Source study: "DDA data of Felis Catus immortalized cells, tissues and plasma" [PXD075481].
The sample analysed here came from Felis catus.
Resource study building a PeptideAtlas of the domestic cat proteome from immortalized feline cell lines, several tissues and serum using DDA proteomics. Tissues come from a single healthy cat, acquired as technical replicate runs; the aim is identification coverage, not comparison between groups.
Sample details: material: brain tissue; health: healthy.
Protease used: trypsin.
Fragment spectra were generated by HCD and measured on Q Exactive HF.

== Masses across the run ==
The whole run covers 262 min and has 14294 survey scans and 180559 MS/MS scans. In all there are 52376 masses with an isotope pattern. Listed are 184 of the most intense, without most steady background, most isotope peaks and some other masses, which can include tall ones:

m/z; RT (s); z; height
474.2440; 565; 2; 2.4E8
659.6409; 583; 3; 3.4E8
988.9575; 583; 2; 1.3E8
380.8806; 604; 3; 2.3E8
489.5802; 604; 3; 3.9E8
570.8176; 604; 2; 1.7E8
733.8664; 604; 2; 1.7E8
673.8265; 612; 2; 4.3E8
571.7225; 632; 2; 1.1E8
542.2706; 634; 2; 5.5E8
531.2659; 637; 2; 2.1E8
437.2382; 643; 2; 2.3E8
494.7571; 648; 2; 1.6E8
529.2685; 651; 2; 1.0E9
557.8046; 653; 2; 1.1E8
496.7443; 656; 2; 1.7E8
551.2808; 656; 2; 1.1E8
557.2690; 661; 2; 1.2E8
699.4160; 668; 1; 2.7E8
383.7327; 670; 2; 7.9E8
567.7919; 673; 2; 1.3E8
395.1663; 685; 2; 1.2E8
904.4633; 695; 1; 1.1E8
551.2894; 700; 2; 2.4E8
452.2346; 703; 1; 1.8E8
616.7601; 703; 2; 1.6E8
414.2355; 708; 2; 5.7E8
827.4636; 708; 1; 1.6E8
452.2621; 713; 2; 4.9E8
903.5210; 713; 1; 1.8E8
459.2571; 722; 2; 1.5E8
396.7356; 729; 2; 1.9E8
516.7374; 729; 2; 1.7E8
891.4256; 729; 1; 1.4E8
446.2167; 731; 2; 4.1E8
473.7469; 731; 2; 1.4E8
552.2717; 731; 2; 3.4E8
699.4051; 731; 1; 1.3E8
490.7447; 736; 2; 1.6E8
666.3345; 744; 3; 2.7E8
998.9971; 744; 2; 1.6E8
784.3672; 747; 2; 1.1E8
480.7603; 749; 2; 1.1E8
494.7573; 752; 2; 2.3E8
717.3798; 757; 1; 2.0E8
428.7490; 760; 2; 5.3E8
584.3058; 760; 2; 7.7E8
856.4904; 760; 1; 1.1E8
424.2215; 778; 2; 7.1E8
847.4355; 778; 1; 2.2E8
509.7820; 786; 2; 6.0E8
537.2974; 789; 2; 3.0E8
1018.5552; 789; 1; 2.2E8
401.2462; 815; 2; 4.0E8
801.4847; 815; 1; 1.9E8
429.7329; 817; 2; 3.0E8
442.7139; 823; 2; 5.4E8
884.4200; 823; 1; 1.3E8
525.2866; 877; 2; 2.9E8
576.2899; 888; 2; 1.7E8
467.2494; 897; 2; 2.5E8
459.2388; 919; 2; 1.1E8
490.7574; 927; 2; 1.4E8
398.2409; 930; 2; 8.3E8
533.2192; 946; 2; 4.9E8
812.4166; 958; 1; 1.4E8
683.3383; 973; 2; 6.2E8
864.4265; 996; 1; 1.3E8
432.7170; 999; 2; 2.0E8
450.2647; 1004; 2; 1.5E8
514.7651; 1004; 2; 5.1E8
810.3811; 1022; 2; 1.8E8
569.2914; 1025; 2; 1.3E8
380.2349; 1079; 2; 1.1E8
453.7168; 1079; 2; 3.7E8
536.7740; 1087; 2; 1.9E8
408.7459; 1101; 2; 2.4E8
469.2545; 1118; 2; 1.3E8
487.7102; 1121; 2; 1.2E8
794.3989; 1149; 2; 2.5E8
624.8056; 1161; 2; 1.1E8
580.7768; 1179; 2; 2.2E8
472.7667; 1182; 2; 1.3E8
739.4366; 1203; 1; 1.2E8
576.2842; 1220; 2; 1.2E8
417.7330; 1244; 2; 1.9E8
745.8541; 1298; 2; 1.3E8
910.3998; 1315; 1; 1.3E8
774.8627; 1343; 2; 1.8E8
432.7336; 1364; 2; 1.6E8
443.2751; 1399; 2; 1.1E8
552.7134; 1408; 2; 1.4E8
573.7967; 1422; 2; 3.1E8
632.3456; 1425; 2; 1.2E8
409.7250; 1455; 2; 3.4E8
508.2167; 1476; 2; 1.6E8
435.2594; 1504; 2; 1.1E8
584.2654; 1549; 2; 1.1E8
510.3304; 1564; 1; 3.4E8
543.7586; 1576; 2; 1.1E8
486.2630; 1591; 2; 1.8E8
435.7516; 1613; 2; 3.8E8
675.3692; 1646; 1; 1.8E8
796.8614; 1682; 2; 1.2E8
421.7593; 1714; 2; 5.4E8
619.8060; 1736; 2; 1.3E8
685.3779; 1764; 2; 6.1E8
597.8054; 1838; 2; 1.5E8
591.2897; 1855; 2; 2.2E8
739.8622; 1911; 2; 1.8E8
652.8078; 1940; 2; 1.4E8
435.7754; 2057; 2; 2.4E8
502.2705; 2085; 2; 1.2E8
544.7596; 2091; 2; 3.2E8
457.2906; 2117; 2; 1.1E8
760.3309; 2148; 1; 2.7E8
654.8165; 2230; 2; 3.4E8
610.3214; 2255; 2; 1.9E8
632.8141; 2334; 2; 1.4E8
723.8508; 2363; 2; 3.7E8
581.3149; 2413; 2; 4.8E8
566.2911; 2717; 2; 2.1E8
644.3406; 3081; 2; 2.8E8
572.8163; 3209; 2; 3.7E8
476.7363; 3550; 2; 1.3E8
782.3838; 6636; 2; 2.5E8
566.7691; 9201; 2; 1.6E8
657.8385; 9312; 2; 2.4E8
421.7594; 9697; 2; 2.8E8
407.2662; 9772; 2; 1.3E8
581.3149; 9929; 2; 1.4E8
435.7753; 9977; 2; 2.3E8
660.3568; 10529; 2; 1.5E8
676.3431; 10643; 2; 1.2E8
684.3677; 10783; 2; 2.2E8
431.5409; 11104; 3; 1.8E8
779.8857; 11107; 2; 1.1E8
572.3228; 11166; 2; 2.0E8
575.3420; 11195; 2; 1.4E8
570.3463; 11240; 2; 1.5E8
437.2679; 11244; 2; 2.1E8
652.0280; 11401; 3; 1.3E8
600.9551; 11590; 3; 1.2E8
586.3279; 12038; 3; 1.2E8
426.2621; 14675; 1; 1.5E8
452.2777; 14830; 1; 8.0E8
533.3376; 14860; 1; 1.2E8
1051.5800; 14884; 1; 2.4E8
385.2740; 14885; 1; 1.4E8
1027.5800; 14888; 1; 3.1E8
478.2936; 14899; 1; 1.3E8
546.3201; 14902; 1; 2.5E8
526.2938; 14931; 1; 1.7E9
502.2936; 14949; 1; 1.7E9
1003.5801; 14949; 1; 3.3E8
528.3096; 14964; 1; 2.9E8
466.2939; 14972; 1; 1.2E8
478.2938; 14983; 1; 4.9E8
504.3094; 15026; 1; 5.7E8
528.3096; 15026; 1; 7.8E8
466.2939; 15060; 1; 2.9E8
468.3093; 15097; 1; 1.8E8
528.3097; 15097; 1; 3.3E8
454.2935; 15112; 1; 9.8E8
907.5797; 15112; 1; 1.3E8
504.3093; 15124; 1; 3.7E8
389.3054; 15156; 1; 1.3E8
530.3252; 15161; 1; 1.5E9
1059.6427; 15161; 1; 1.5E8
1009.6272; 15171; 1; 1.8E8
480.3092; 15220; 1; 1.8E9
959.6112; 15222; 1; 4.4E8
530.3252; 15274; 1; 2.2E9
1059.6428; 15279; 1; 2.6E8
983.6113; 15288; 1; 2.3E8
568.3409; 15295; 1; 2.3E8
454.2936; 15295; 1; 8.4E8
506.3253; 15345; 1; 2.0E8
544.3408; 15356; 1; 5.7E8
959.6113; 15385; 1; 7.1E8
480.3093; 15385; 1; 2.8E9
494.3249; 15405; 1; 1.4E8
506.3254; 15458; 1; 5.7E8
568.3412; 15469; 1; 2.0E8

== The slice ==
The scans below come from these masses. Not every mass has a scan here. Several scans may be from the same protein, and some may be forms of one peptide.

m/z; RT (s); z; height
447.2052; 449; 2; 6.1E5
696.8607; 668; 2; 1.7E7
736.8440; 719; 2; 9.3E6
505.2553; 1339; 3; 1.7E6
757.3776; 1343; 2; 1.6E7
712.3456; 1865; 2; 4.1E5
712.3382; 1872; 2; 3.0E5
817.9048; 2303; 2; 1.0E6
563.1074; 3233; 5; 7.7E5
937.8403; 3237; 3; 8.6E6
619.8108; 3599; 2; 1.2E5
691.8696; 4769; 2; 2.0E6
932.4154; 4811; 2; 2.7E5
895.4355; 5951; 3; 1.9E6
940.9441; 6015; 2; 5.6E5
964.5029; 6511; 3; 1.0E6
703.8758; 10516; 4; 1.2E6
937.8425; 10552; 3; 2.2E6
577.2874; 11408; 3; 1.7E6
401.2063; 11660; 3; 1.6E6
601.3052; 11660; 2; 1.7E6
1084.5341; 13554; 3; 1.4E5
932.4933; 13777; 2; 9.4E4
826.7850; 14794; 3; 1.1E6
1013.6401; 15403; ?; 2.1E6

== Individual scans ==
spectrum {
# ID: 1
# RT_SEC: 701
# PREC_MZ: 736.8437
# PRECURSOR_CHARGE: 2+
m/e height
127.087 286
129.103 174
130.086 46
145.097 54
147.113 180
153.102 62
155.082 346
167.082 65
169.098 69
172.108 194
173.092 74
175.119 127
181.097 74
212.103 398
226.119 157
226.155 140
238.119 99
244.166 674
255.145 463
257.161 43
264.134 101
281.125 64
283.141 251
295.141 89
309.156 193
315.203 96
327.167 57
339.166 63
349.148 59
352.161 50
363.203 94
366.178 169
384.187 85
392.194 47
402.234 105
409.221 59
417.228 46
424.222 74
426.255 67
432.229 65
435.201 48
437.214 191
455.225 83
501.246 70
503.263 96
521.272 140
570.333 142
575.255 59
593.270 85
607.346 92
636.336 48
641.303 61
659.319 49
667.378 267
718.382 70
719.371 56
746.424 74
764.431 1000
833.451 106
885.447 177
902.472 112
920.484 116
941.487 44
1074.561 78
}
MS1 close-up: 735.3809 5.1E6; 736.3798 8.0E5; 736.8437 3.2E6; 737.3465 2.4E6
Likeliest peptide: GPGATASS[Phospho]PPPASAPK (strong, 95%)
Assignments: 764.431: y8, 244.166: y2, 255.145: a4, 212.103: b3, 155.082: b2, 127.087: a2, 667.378: y7, 283.141: b4, 437.214: b6-H2O, 147.113: y1, 129.103: y1-H2O, 366.178: b5-H2O, 226.119: PGA internal, 521.272: PPPASA internal, 226.155: y2-H2O, 920.484: y10-H3PO4, 833.451: y9-H3PO4, 402.234: y4, 315.203: y3, 363.203: PPPA internal, 384.187: b5, 455.225: b6, 173.092: AT internal, 424.222: PPASA internal, 746.424: y8-H2O, 169.098: PA internal, 327.167: PGAT internal, 145.097: AT-CO internal, 130.086: y1-NH3, 417.228: y9-H3PO4²⁺

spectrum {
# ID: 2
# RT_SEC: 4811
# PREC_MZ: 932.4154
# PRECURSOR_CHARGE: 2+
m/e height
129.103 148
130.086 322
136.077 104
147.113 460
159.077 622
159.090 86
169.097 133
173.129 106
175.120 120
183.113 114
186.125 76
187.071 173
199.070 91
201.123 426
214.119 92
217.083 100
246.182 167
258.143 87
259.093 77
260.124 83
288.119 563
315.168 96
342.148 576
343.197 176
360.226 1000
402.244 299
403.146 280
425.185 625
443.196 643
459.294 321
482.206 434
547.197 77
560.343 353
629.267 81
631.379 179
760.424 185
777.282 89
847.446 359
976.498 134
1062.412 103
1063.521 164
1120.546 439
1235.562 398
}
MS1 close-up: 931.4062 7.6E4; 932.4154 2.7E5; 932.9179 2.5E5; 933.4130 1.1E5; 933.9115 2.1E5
Likeliest peptide: C[Pyro-carbamidomethyl]VVTGEDGSESEATVNVK (moderate, 70%)
Assignments: 360.226: y3, 443.196: b4, 425.185: b4-H2O, 159.077: TG internal, 342.148: b3, 288.119: TGE internal, 147.113: y1, 1120.546: y11, 482.206: b5-H2O, 201.123: VT internal, 1235.562: y12, 847.446: y8, 560.343: y5, 130.086: y1-NH3, 459.294: y4, 403.146: TGED internal, 760.424: y7, 631.379: y6, 343.197: y3-NH3, 187.071: GE internal, 246.182: y2, 1063.521: y10, 129.103: y1-H2O, 976.498: y9, 183.113: VT-H2O internal, 173.129: VT-CO internal, 217.083: SE internal, 315.168: TVN internal, 214.119: VN internal, 199.070: SE-H2O internal, 629.267: b6, 186.125: VN-CO internal

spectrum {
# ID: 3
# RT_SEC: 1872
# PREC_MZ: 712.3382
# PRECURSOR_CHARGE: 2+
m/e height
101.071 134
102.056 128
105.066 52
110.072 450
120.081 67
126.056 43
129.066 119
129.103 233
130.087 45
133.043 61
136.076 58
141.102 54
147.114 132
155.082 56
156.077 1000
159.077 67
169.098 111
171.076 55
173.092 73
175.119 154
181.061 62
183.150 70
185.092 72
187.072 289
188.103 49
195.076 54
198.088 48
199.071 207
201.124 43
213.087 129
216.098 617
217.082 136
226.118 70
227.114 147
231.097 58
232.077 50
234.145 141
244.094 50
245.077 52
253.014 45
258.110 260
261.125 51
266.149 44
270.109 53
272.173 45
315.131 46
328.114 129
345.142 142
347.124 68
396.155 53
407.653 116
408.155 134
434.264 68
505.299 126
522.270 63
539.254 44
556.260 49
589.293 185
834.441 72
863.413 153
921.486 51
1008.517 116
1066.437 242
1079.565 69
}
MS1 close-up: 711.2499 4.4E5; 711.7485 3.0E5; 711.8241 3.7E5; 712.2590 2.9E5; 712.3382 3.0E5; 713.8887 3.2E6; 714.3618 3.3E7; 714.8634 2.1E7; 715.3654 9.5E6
Likeliest peptide: TNEASSESIASLSK (strong, 90%)
Assignments: 216.098: b2, 129.103: y1-H2O, 199.071: b2-NH3, 345.142: b3, 234.145: y2, 147.114: y1, 328.114: b3-NH3, 102.056: immonium E, 505.299: y5, 1008.517: y10, 834.441: y8, 1079.565: y11, 434.264: y4, 921.486: y9, 188.103: a2, 198.088: b2-H2O, 315.131: NEA internal, 130.087: y1-NH3

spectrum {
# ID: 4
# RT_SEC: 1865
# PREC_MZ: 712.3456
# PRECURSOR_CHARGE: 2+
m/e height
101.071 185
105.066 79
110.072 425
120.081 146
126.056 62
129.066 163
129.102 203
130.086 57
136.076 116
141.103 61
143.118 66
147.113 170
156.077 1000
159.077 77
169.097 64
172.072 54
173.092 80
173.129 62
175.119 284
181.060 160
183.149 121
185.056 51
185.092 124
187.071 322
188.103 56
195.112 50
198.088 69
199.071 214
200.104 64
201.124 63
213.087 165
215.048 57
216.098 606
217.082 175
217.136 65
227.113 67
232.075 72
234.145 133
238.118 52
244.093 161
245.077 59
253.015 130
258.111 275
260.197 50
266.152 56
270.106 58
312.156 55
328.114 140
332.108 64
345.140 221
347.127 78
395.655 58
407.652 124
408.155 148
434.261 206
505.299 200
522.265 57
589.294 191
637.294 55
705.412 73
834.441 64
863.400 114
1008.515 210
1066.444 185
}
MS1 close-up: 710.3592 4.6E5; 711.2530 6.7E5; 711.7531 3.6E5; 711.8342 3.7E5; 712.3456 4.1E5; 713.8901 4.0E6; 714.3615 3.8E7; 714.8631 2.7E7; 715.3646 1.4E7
The same precursor as scan 3 and at about the same time. Recurring here: scan 3's b2, b3, y1, y2, y4, y5 and y10.
Likeliest peptide: TNEASSESIASLSK (very strong, 99%)
Assignments: 216.098: b2, 345.140: b3, 199.071: b2-NH3, 1008.515: y10, 434.261: y4, 129.102: y1-H2O, 505.299: y5, 147.113: y1, 328.114: b3-NH3, 234.145: y2, 705.412: y7, 198.088: b2-H2O, 130.086: y1-NH3, 188.103: a2

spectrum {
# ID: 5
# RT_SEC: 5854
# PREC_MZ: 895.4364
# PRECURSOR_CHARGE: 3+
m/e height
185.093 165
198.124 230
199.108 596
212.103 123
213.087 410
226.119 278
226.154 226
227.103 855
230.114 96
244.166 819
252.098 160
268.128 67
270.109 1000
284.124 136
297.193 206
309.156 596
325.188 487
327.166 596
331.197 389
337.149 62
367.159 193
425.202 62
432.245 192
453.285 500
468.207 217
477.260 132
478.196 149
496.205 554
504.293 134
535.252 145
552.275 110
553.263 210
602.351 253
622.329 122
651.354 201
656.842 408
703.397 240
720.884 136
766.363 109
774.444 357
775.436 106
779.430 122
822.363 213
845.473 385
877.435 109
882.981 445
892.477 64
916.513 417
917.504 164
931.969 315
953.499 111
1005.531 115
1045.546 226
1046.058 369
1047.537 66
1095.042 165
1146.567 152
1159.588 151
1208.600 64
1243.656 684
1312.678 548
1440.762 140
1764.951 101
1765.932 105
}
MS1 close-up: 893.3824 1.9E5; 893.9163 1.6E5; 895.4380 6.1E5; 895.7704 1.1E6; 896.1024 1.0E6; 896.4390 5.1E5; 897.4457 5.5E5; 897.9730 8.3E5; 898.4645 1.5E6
Likeliest peptide: GPDPEPTQPGAVKS[Phospho]PTEAAATGLTSPK (very strong, 98%)
Assignments: 270.109: b3, 227.103: PE internal, 244.166: y2, 1243.656: y13, 199.108: PT internal, 309.156: PTQ-H2O internal, 327.166: PTQ internal, 496.205: b5, 1312.678: y14-H3PO4, 453.285: PGAVK internal, 325.188: PGAV internal, 882.981: y19-H3PO4²⁺, 916.513: y10, 213.087: PD internal, 656.842: y14-H3PO4²⁺, 331.197: y3, 845.473: y9, 1046.058: y22-H3PO4²⁺, 774.444: y8, 931.969: y19²⁺, 226.119: QP internal, 602.351: y6, 703.397: y7, 198.124: QP-CO internal, 226.154: y2-H2O, 1045.546: y11, 468.207: a5, 822.363: b8, 553.263: PEPTQ internal, 367.159: b4, 432.245: y4, 185.093: SP internal, 1095.042: y22²⁺, 252.098: b3-H2O, 478.196: b5-H2O, 1440.762: y15-H3PO4, 720.884: y15-H3PO4²⁺, 212.103: TQ-H2O internal, 622.329: y13²⁺, 552.275: PTQPGA internal, 1764.951: y19-H3PO4, 230.114: TQ internal, 425.202: PEPT internal

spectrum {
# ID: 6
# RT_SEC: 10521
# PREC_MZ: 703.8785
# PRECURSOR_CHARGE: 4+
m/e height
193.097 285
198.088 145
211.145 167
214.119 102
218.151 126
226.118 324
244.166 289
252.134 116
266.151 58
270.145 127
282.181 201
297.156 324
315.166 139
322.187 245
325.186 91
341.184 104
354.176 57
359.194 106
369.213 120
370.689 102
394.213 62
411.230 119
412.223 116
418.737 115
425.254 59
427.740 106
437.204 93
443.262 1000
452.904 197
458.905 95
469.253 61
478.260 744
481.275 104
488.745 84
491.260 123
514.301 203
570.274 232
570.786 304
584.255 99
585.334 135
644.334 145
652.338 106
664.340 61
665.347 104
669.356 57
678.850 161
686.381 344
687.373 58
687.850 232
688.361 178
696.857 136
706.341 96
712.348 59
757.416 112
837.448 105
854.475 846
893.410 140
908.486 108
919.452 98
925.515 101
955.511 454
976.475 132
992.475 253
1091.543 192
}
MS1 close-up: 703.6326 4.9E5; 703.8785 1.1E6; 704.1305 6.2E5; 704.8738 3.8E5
Likeliest peptide: APPASKPSPTAAGATSPLAAAAAPATAAPQAK via the M+1 peak (strong, 90%)
Assignments: 443.262: y4, 854.475: y9, 686.381: y7, 297.156: APQ internal, 687.850: b16-H2O²⁺, 514.301: y5, 282.181: PLA internal, 644.334: b15-H2O²⁺, 315.166: ATAA internal, 696.857: b16²⁺, 585.334: y6, 270.145: PTA internal, 218.151: y2, 369.213: SPLA internal, 252.134: PTA-H2O internal, 412.223: PATAA internal, 418.737: y9-H2O²⁺, 757.416: y8, 908.486: b21²⁺, 427.740: y9²⁺, 837.448: b19²⁺, 481.275: PPASK internal, 341.184: PTAA internal, 214.119: AAA internal, 925.515: y10, 325.186: b7²⁺, 425.254: y4-H2O, 266.151: b3, 669.356: y7-NH3

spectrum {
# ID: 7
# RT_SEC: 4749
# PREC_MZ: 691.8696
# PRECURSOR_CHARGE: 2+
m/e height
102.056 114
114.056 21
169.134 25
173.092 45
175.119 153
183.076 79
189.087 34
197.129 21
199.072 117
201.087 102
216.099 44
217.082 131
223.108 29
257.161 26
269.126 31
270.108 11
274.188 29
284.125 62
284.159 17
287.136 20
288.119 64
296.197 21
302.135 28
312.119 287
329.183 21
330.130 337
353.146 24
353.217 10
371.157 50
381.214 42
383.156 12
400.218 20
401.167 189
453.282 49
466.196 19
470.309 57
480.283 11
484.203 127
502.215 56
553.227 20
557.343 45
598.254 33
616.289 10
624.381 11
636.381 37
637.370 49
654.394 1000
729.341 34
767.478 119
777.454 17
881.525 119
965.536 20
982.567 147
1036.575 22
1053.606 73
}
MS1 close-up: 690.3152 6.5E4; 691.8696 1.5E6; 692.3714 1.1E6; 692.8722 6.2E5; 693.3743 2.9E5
Likeliest peptide: [Acetyl]-ASEATNIPSPVVR (very strong, 99%)
Assignments: 654.394: y6, 330.130: b3, 312.119: b3-H2O, 401.167: b4, 175.119: y1, 982.567: y9, 217.082: SE internal, 484.203: b5-H2O, 881.525: y8, 767.478: y7, 199.072: SE-H2O internal, 102.056: immonium E, 201.087: b2, 183.076: b2-H2O, 1053.606: y10, 288.119: SEA internal, 470.309: y4, 502.215: b5, 637.370: y6-NH3, 453.282: y4-NH3, 557.343: y5, 173.092: a2, 216.099: TN internal, 381.214: PSPV internal, 636.381: y6-H2O, 189.087: SE-CO internal, 729.341: b7, 598.254: b6-H2O, 269.126: ATN-H2O internal, 274.188: y2, 302.135: a3, 257.161: y2-NH3, 169.134: PV-CO internal, 1036.575: y10-NH3, 329.183: TNI internal, 114.056: b1, 296.197: PVV internal, 197.129: PV internal, 965.536: y9-NH3, 287.136: ATN internal, 400.218: ATNI internal, 284.159: SPV internal, 383.156: b4-H2O, 270.108: SEA-H2O internal, 480.283: PSPVV internal

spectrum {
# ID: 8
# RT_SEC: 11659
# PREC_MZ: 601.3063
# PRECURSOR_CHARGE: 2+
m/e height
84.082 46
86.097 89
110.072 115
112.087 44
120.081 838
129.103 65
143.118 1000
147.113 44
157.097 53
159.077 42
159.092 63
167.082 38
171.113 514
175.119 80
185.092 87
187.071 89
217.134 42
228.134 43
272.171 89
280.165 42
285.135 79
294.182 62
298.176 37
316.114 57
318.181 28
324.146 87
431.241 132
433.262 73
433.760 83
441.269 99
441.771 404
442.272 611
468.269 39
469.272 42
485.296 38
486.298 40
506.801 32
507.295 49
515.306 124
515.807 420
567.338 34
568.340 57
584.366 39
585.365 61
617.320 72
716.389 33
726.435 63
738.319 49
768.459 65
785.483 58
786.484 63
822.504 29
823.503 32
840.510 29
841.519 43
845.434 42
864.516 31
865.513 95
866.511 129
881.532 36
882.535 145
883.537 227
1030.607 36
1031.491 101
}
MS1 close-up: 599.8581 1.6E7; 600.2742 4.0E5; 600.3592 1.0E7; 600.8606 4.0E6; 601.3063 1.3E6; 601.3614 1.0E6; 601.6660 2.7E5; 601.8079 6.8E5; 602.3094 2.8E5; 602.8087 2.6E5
Likeliest peptide: AVGEEVWHFK (very strong, 99%)
Assignments: 143.118: a2, 120.081: immonium F, 171.113: b2, 431.241: y3, 110.072: immonium H, 1031.491: y8, 187.071: GE internal, 324.146: WH internal, 285.135: HF internal, 617.320: y4, 129.103: y1-H2O, 159.092: immonium W, 294.182: y2, 316.114: GEE internal, 157.097: VG internal, 84.082: immonium K-NH3, 147.113: y1, 228.134: b3, 159.077: GE-CO internal, 845.434: y6, 716.389: y5

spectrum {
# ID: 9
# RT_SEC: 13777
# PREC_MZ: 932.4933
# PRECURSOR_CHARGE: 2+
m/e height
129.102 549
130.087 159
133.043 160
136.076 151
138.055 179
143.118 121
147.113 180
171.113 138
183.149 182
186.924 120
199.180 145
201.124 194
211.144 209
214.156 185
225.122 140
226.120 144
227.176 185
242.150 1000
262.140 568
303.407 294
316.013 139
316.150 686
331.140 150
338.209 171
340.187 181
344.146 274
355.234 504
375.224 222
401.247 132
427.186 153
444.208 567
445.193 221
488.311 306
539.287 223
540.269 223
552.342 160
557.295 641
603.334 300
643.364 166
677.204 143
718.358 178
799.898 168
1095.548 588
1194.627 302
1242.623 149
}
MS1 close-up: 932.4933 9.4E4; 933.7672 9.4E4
Likeliest peptide: SDIQLLVYTIDDLIDK (very strong, 98%)
Assignments: 242.150: IQ internal, 316.150: b3, 557.295: b5, 1095.548: y9, 262.140: y2, 444.208: b4, 129.102: y1-H2O, 355.234: IQL internal, 488.311: y4, 1194.627: y10, 603.334: y5, 344.146: IDD internal, 539.287: b5-H2O, 540.269: b5-NH3, 375.224: y3, 445.193: TIDD internal, 227.176: LL internal, 214.156: IQ-CO internal, 147.113: y1, 718.358: y6, 130.087: y1-NH3, 427.186: b4-NH3, 136.076: immonium Y, 199.180: LL-CO internal

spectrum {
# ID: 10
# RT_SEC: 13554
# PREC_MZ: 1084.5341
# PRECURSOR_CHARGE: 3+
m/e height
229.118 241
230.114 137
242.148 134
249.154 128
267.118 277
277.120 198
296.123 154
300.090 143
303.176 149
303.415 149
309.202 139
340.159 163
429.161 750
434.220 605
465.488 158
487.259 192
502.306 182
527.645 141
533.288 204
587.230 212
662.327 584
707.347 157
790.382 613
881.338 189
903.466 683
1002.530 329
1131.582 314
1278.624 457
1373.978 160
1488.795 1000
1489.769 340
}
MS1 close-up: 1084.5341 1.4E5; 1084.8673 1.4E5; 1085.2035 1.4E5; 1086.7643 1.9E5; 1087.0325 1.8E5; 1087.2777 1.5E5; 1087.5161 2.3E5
Likeliest peptide: MYPTDDSAPLSAGTLDQPLFEVIQEVMQR (strong, 90%)
Assignments: 1488.795: y12, 429.161: PTDD internal, 903.466: y7, 790.382: y6, 434.220: y3, 662.327: y5, 1002.530: y8, 1131.582: y9, 267.118: a2, 229.118: LD internal, 587.230: PTDDSA internal, 533.288: y4, 277.120: FE internal, 881.338: b8, 303.176: y2, 230.114: AGT internal, 242.148: IQ internal

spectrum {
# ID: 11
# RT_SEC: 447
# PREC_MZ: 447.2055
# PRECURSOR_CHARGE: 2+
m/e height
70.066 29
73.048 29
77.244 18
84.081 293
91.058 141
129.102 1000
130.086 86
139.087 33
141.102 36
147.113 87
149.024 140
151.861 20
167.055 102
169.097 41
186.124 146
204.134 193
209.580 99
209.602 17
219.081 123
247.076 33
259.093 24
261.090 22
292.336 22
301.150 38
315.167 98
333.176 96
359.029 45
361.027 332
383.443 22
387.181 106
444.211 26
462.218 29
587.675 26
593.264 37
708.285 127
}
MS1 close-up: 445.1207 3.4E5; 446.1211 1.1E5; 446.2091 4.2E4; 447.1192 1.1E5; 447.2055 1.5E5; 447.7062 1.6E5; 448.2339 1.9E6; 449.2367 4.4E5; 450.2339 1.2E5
Likeliest peptide: GKDMEEGK (very strong, 99%)
Assignments: 129.102: y1-H2O, 84.081: immonium K-NH3, 204.134: y2, 186.124: b2, 708.285: y6, 315.167: y3-H2O, 333.176: y3, 147.113: y1, 130.086: y1-NH3, 169.097: b2-NH3, 301.150: b3, 593.264: y5, 462.218: y4, 444.211: y4-H2O

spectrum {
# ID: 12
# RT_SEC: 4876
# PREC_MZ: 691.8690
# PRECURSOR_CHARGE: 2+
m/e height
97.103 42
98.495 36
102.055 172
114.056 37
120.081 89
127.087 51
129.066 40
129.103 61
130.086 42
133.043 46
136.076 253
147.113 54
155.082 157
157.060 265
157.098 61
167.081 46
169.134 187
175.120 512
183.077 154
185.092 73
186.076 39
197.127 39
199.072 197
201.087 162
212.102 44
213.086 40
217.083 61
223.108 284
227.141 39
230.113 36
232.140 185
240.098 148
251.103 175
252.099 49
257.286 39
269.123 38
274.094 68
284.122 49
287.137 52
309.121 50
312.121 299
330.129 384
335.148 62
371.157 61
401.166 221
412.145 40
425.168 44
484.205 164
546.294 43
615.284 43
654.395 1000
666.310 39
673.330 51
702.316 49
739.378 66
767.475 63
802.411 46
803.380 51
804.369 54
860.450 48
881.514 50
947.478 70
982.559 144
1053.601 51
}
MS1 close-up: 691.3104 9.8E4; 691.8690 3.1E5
Same precursor as scan 7, but 2 min later. Recurring here: that scan's b3, b4, y1, y6, y7, y8, y9 and y10.
Likeliest peptide: [Acetyl]-ASEATNIPSPVVR (very strong, 99%)
Assignments: 654.395: y6, 175.120: y1, 330.129: b3, 312.121: b3-H2O, 401.166: b4, 199.072: SE-H2O internal, 169.134: PV-CO internal, 102.055: immonium E, 484.205: b5-H2O, 201.087: b2, 183.077: b2-H2O, 982.559: y9, 185.092: PS internal, 767.475: y7, 157.098: PS-CO internal, 217.083: SE internal, 287.137: ATN internal, 1053.601: y10, 881.514: y8, 167.081: PS-H2O internal, 197.127: PV internal, 269.123: ATN-H2O internal, 114.056: b1

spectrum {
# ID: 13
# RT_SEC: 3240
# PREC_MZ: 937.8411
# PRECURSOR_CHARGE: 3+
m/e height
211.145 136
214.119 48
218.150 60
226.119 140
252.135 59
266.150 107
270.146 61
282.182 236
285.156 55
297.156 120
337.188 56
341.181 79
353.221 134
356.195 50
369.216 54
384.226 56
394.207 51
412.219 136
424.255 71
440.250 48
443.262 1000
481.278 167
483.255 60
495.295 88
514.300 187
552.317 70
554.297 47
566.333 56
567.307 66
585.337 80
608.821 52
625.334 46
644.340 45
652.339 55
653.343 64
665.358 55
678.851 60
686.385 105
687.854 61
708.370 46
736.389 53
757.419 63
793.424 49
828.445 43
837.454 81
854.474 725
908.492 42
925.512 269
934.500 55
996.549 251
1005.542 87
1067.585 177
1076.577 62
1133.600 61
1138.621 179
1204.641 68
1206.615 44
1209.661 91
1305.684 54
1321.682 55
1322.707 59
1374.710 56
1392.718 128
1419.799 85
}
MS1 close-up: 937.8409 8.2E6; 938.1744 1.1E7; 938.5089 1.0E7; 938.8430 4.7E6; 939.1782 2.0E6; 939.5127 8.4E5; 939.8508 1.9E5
Likeliest peptide: APPASKPSPTAAGATSPLAAAAAPATAAPQAK (very strong, 99%)
Assignments: 443.262: y4, 854.474: y9, 925.512: y10, 996.549: y11, 282.182: PLA internal, 514.300: y5, 1138.621: y13, 1067.585: y12, 481.278: PPASK internal, 226.119: PQ internal, 211.145: PL internal, 412.219: PATAA internal, 353.221: PLAA internal, 1392.718: b16, 297.156: APQ internal, 266.150: b3, 686.385: y7, 1209.661: y14, 495.295: PLAAAA internal, 1005.542: b11, 1419.799: y16, 837.454: b19²⁺, 585.337: y6, 341.181: PTAA internal, 424.255: PLAAA internal, 552.317: b6, 1204.641: b14, 567.307: b13²⁺, 653.343: b15²⁺, 757.419: y8, 1076.577: b12, 270.146: PTA internal, 1133.600: b13, 687.854: b16-H2O²⁺, 218.150: y2, 252.135: PTA-H2O internal, 384.226: PASK internal, 337.188: b4, 1374.710: b16-H2O, 934.500: b10, 285.156: AAAA internal, 1305.684: b15, 369.216: SPLA internal, 793.424: b18-NH3²⁺, 214.119: AAA internal, 644.340: b15-H2O²⁺, 828.445: b19-H2O²⁺, 908.492: b21²⁺

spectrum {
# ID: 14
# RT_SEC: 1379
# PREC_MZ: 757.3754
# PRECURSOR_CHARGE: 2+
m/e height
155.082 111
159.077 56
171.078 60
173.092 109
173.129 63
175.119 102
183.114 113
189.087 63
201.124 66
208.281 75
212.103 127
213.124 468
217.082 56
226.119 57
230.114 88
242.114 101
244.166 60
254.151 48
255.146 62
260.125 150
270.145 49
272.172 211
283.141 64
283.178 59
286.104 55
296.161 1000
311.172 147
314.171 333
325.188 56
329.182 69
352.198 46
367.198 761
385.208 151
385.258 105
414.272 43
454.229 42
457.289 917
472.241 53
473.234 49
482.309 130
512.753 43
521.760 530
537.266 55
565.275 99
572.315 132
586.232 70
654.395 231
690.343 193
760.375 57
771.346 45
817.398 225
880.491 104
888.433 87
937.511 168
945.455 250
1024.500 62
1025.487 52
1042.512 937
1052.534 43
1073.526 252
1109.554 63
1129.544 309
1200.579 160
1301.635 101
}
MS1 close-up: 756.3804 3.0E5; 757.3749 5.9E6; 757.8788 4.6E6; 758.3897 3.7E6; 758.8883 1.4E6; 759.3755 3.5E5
Likeliest peptide: STDTGDGPEPATPLR (strong, 85%)
Assignments: 654.395: y6, 937.511: y9, 385.258: y3, 880.491: y8, 175.119: y1, 189.087: b2, 1109.554: y11, 171.078: b2-H2O, 286.104: b3-H2O, 1052.534: y10

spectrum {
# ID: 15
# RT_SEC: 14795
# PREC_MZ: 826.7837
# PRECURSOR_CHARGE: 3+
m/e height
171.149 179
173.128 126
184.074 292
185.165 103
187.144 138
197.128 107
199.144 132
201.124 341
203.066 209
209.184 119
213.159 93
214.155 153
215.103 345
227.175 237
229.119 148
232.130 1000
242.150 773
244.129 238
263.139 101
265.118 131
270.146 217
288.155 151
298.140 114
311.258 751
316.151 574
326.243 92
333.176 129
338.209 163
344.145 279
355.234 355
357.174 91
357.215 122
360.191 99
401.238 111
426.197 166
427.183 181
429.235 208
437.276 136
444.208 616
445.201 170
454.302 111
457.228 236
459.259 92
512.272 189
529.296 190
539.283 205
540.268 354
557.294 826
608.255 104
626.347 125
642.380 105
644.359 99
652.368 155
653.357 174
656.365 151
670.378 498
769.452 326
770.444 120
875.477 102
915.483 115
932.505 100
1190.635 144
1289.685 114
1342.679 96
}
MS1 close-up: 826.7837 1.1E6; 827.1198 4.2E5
Likeliest peptide: SDIQLLVYTIDDLIDKLSTVVN via the M+1 peak (strong, 90%)
Assignments: 232.130: y2, 557.294: b5, 242.150: IQ internal, 444.208: b4, 316.151: b3, 670.378: b6, 355.234: IQL internal, 540.268: b5-NH3, 215.103: y2-NH3, 201.124: LS internal, 769.452: b7, 344.145: IDD internal, 244.129: DK internal, 227.175: LL internal, 457.228: IDDL internal, 203.066: b2, 539.283: b5-H2O, 529.296: a5, 427.183: b4-NH3, 171.149: VV-CO internal, 653.357: b6-NH3, 426.197: b4-H2O, 652.368: b6-H2O, 214.155: IQ-CO internal, 288.155: a3, 229.119: DI internal, 199.144: VV internal, 265.118: YT internal, 173.128: LS-CO internal, 357.215: IDK internal, 915.483: b8-NH3, 298.140: b3-H2O, 401.238: LSTV internal, 454.302: QLLV internal, 642.380: a6, 185.165: LV-CO internal, 875.477: y8, 263.139: VY internal, 932.505: b8, 213.159: LV internal, 326.243: LLV internal, 357.174: DIQ internal

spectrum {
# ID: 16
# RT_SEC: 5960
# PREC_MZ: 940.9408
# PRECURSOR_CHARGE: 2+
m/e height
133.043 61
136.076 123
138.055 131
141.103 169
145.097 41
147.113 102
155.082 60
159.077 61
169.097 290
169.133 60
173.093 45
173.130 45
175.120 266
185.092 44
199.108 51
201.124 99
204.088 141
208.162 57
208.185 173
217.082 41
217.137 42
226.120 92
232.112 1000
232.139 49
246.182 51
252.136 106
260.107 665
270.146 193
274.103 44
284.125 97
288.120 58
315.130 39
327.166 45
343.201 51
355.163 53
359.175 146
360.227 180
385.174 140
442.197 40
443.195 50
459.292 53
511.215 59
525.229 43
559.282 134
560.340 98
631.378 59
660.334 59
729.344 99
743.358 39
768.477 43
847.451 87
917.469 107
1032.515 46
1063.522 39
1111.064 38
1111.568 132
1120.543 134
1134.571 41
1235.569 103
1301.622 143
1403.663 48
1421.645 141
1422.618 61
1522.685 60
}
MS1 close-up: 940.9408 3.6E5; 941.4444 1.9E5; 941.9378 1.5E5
Likeliest peptide: C[Carbamidomethyl]VVTGEDGSESEATVNVK (very strong, 99%)
Assignments: 232.112: a2, 260.107: b2, 360.227: y3, 359.175: b3, 1421.645: y14, 1120.543: y11, 1235.569: y12, 147.113: y1, 201.124: VT internal, 560.340: y5, 847.451: y8, 133.043: a1, 159.077: TG internal, 155.082: AT-H2O internal, 1522.685: y15, 631.378: y6, 288.120: TGE internal, 459.292: y4, 246.182: y2, 343.201: y3-NH3, 173.093: AT internal, 173.130: VT-CO internal, 274.103: GSE internal, 217.082: SE internal, 145.097: AT-CO internal, 1063.522: y10

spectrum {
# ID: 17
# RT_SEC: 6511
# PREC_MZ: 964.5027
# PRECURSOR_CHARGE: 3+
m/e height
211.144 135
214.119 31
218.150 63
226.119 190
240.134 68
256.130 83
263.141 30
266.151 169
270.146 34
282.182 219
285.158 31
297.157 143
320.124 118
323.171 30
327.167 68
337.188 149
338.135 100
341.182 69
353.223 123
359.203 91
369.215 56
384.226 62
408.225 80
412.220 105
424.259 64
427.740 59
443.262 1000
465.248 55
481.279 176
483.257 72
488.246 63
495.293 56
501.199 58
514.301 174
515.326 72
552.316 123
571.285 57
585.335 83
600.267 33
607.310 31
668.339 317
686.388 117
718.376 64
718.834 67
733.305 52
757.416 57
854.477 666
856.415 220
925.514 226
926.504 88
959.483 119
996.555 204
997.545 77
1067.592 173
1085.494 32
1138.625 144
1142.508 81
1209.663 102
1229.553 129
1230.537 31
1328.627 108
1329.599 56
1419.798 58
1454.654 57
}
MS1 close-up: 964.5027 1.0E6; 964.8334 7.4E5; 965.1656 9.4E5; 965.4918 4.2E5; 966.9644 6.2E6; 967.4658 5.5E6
Against scan 13, this peptide measures about 79.98 Da heavier. The peaks in common include scan 13's y8, y9, y10, y11, y12, y13, y14 and y16.
Likeliest peptide: APPASKPS[Phospho]PTAAGATSPLAAAAAPATAAPQAK (moderate, 75%); alternatively APPASKPSPTAAGATS[Phospho]PLAAAAAPATAAPQAK (very weak, 15%)
Localization is not certain.
Assignments (best match): 443.262: y4, 854.477: y9, 925.514: y10, 282.182: PLA internal, 996.555: y11, 226.119: PQ internal, 481.279: PPASK internal, 514.301: y5, 1067.592: y12, 266.151: b3, 337.188: b4, 1138.625: y13, 297.157: APQ internal, 211.144: PL internal, 552.316: b6, 353.223: PLAA internal, 686.388: y7, 412.220: PATAA internal, 1209.663: y14, 256.130: PAS internal, 585.335: y6, 408.225: b9-H3PO4²⁺, 341.182: PTAA internal, 240.134: AAP internal, 424.259: PLAAA internal, 218.150: y2, 384.226: PASK internal, 427.740: y9²⁺, 1419.798: y16, 757.416: y8, 495.293: PLAAAA internal, 369.215: SPLA internal, 270.146: PTA internal, 285.158: AAAA internal, 214.119: AAA internal

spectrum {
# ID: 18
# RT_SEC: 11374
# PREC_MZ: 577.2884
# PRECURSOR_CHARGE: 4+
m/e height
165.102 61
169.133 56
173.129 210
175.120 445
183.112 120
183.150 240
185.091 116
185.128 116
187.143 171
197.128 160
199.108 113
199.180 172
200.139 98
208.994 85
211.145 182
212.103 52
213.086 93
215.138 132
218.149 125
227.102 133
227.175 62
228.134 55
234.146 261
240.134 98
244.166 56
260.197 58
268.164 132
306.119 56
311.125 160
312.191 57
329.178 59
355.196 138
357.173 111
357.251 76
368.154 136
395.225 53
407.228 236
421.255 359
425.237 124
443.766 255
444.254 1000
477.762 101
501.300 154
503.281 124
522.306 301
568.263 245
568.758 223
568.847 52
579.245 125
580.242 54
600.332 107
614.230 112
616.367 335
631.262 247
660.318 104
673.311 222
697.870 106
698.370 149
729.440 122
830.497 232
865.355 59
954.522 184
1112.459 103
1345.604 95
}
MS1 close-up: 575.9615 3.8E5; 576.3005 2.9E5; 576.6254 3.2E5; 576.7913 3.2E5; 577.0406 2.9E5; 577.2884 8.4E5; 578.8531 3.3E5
Likeliest peptide: HTEPNETTPLTEPEKGPVEAK via the M+2 peak (weak, 55%); alternatively HTEPN[Deamidated]ETTPLTEPEKGPVEAK via the M+1 peak (very weak, 25%)
The 1 Da shift has two readings: isotope or deamidation.
Assignments (best match): 954.522: y9, 698.370: y13²⁺ isotope, 368.154: b3, 579.245: b5, 218.149: y2, 600.332: y6, 697.870: y13²⁺, 477.762: y9²⁺, 200.139: y2-H2O, 329.178: y3-H2O

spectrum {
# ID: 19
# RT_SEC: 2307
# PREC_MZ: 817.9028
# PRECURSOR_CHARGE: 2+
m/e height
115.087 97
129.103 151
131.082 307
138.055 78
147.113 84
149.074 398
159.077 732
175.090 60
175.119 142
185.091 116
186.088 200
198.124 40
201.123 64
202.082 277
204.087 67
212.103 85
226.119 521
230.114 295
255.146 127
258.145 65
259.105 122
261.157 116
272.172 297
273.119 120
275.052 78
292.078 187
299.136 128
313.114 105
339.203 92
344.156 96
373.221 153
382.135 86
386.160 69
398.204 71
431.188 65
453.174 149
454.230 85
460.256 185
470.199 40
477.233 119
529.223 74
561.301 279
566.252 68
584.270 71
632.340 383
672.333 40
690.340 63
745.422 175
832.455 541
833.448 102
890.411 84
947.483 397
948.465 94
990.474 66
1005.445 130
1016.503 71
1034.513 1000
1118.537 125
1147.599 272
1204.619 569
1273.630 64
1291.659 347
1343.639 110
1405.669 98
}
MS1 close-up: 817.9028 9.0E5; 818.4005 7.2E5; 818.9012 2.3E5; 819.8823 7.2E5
Likeliest peptide: SAANSGLSDSLATSTPR (very strong, 99%)
Assignments: 1034.513: y10, 159.077: b2, 1204.619: y12, 832.455: y8, 947.483: y9, 632.340: y6, 1291.659: y13, 131.082: a2, 272.172: y2, 230.114: b3, 561.301: y5, 202.082: NS internal, 1147.599: y11, 186.088: AN internal, 460.256: y4, 745.422: y7, 373.221: y3, 175.119: y1, 255.146: y2-NH3, 259.105: NSG internal, 273.119: ANS internal, 344.156: b4, 212.103: b3-H2O, 1016.503: y10-H2O, 584.270: b7-NH3, 258.145: SGL internal, 431.188: b5, 201.123: LS internal, 470.199: b6-H2O
Probably co-isolated: MC[Carbamidomethyl]PQIDAENVTDNK/2 at m/z 817.87, with 147.113: y1, 261.157: y2, 292.078: b2, 477.233: y4, 690.340: y6, 1005.445: y9, 1118.537: y10, 1343.639: y12

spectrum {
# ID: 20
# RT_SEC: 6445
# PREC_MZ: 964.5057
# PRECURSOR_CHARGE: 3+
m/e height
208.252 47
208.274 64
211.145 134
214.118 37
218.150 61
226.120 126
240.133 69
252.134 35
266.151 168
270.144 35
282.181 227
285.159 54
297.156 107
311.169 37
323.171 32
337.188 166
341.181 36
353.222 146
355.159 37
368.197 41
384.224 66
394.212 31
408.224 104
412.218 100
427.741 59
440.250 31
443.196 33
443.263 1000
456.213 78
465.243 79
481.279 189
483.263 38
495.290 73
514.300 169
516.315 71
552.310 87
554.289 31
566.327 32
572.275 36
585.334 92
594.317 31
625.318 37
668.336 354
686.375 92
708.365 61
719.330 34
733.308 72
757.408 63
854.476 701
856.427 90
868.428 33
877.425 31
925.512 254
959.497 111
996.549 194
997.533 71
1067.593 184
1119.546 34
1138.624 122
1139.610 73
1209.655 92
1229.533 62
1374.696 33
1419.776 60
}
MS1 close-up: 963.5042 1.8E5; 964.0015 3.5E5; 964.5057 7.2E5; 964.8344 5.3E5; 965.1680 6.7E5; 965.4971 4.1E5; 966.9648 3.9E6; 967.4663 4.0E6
Likeliest peptide: APPASKPS[Phospho]PTAAGATSPLAAAAAPATAAPQAK (weak, 45%); alternatively APPASKPSPTAAGATS[Phospho]PLAAAAAPATAAPQAK (very weak, 35%); alternatively APPASKPSPTAAGAT[Phospho]SPLAAAAAPATAAPQAK (very weak, 10%)
Localization is not certain.
Assignments (best match): 443.263: y4, 854.476: y9, 925.512: y10, 282.181: PLA internal, 996.549: y11, 481.279: PPASK internal, 1067.593: y12, 514.300: y5, 266.151: b3, 337.188: b4, 211.145: PL internal, 226.120: PQ internal, 1138.624: y13, 297.156: APQ internal, 408.224: b9-H3PO4²⁺, 412.218: PATAA internal, 686.375: y7, 1209.655: y14, 585.334: y6, 552.310: b6, 495.290: PLAAAA internal, 240.133: AAP internal, 384.224: PASK internal, 757.408: y8, 218.150: y2, 1419.776: y16, 427.741: y9²⁺, 285.159: AAAA internal, 214.118: AAA internal, 311.169: AAAP internal, 341.181: PTAA internal, 270.144: PTA internal, 252.134: PTA-H2O internal, 868.428: b19-H2O²⁺, 1374.696: b16-H3PO4, 877.425: b19²⁺

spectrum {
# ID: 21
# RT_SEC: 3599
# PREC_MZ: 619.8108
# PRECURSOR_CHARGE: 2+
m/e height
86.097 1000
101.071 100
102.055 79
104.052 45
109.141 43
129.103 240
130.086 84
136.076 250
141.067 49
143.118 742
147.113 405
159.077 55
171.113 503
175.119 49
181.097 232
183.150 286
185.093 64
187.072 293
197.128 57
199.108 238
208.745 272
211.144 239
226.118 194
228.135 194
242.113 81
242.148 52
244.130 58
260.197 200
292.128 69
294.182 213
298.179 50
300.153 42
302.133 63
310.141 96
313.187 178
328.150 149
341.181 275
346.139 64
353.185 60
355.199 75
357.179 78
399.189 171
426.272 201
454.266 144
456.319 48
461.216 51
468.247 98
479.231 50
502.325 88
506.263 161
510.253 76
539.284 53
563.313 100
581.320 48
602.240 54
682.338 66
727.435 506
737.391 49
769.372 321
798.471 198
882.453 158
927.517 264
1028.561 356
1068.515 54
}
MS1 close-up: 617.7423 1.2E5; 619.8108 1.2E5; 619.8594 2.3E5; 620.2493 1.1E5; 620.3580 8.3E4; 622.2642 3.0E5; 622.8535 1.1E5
Likeliest peptide: GLGEISTASEFK (very strong, 99%)
Assignments: 86.097: immonium L/I, 143.118: a2, 171.113: b2, 147.113: y1, 769.372: y7, 129.103: y1-H2O, 294.182: y2, 228.135: b3, 506.263: y9²⁺, 882.453: y8, 130.086: y1-NH3, 102.055: immonium E, 357.179: b4, 510.253: y4, 682.338: y6, 1068.515: y10, 539.284: b6-H2O, 300.153: LGE internal

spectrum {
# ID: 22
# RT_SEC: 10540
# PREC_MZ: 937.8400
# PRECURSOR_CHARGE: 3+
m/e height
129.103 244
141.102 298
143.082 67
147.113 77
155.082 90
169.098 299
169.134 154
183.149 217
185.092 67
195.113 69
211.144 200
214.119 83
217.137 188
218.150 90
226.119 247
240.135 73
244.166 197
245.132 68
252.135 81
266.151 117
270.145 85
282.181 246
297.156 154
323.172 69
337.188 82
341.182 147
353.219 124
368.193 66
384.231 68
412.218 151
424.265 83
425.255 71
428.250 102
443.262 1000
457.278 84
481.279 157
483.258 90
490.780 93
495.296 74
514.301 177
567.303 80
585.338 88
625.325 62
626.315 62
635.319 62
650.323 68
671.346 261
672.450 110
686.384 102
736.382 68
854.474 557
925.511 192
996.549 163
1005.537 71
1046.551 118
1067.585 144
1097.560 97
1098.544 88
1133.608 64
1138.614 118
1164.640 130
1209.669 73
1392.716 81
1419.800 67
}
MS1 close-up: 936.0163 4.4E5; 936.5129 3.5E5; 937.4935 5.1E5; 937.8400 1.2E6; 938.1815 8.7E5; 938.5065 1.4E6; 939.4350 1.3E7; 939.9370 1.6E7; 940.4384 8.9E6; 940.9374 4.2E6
The same precursor as scan 13, but 122 min later. Shared peaks include scan 13's y7, y9, y10, y11, y12, y13, y14 and y16.
Likeliest peptide: APPASKPSPTAAGATSPLAAAAAPATAAPQAK (very strong, 99%)
Assignments: 443.262: y4, 854.474: y9, 169.098: b2, 141.102: a2, 226.119: PQ internal, 282.181: PLA internal, 129.103: y1-H2O, 183.149: PL-CO internal, 211.144: PL internal, 925.511: y10, 514.301: y5, 996.549: y11, 481.279: PPASK internal, 297.156: APQ internal, 412.218: PATAA internal, 341.182: PTAA internal, 1067.585: y12, 353.219: PLAA internal, 1138.614: y13, 266.151: b3, 686.384: y7, 218.150: y2, 585.338: y6, 270.145: PTA internal, 214.119: AAA internal, 337.188: b4, 1392.716: b16, 252.135: PTA-H2O internal, 567.303: b13²⁺, 147.113: y1, 495.296: PLAAAA internal, 240.135: AAP internal, 1209.669: y14, 1005.537: b11, 195.113: PP internal, 736.382: b17-H2O²⁺, 185.092: PS internal, 1419.800: y16, 143.082: AA internal, 368.193: AAPQ internal

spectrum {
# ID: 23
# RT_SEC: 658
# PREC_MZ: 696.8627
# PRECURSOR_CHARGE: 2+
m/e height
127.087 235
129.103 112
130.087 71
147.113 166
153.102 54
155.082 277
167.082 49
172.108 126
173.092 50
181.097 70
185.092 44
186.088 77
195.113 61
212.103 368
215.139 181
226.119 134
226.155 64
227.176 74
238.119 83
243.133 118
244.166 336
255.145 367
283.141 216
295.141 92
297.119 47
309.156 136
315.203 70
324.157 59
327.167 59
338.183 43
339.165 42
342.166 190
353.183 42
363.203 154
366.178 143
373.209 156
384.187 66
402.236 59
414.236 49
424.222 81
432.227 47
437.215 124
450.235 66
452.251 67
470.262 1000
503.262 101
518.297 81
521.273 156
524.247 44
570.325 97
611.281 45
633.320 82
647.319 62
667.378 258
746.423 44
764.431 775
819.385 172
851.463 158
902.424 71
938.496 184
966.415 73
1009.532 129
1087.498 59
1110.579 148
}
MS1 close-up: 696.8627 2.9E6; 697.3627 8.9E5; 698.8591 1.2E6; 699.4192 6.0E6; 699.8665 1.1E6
Compared with scan 1, this peptide measures about 79.96 Da lighter. The peaks in common include that scan's b4, b5, y1, y2, y3, y4, y7 and y8.
Likeliest peptide: GPGATASSPPPASAPK (very strong, 99%)
Assignments: 764.431: y8, 212.103: b3, 255.145: a4, 244.166: y2, 155.082: b2, 667.378: y7, 127.087: a2, 283.141: b4, 938.496: y10, 147.113: y1, 851.463: y9, 521.273: PPPASA internal, 363.203: PPPA internal, 1110.579: y12, 366.178: b5-H2O, 226.119: PGA internal, 1009.532: y11, 437.215: b6-H2O, 129.103: y1-H2O, 570.325: y6, 424.222: PPASA internal, 130.087: y1-NH3, 315.203: y3, 384.187: b5, 450.235: PPPAS internal, 226.155: y2-H2O, 195.113: PP internal, 327.167: PGAT internal, 402.236: y4, 173.092: AT internal, 167.082: SP-H2O internal, 611.281: b8-H2O, 746.423: y8-H2O, 524.247: b7-H2O, 185.092: SP internal, 353.183: PPAS internal

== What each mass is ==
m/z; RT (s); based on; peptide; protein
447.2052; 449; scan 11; GKDMEEGK; NCAM1
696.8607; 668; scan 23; GPGATASSPPPASAPK; NCAM1
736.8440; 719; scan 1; GPGATASS[Phospho]PPPASAPK; NCAM1
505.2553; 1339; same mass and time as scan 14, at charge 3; STDTGDGPEPATPLR; TDRKH
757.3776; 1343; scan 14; STDTGDGPEPATPLR; TDRKH
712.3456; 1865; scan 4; TNEASSESIASLSK; STRADA
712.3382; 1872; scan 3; TNEASSESIASLSK; STRADA
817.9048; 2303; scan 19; SAANSGLSDSLATSTPR; STRADA
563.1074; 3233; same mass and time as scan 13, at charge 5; APPASKPSPTAAGATSPLAAAAAPATAAPQAK; NCAM1
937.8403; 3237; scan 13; APPASKPSPTAAGATSPLAAAAAPATAAPQAK; NCAM1
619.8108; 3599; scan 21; GLGEISTASEFK; NCAM1
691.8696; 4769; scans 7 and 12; [Acetyl]-ASEATNIPSPVVR; TRIM2
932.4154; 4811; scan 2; C[Pyro-carbamidomethyl]VVTGEDGSESEATVNVK (uncertain); NCAM1, if the peptide is right
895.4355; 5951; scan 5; GPDPEPTQPGAVKS[Phospho]PTEAAATGLTSPK; NCAM1
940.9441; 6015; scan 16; C[Carbamidomethyl]VVTGEDGSESEATVNVK; NCAM1
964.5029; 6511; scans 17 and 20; APPASKPS[Phospho]PTAAGATSPLAAAAAPATAAPQAK (site uncertain); NCAM1
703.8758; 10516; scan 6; APPASKPSPTAAGATSPLAAAAAPATAAPQAK via the M+1 peak; NCAM1
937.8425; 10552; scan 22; APPASKPSPTAAGATSPLAAAAAPATAAPQAK; NCAM1
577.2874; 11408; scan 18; HTEPNETTPLTEPEKGPVEAK via the M+2 peak (uncertain); a variant or close relative of NCAM1, if the peptide is right
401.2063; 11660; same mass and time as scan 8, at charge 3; AVGEEVWHFK; NCAM1
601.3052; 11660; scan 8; AVGEEVWHFK; NCAM1
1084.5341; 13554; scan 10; MYPTDDSAPLSAGTLDQPLFEVIQEVMQR; AGL
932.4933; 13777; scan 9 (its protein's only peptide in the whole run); SDIQLLVYTIDDLIDK; ABHD10 (rests on one peptide)
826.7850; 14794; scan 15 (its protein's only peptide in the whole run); SDIQLLVYTIDDLIDKLSTVVN via the M+1 peak; ABHD10 (rests on one peptide)
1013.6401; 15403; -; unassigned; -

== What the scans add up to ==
- Scans 1, 5, 6, 8, 11, 13, 16, 17, 20, 21, 22 and 23: 7 peptides of Neural cell adhesion molecule 1 (NCAM1, A0ABI7ZJP6). These scans cover residues 96-113, 548-557, 592-603, 767-774, 888-903, 949-980 and 988-1014 of its 1125 residues. Scans 2 and 18 may belong here too.
- Scans 3, 4 and 19: 2 peptides of STE20-related kinase adapter protein alpha (STRADA, A0ABI7XD81). These scans cover residues 42-55 and 317-333 of its 431 residues.
- Scans 9 and 15: 2 peptides of Palmitoyl-protein thioesterase ABHD10, mitochondrial (ABHD10, A0ABI7XEW4). These scans cover residues 354-375 of its 375 residues.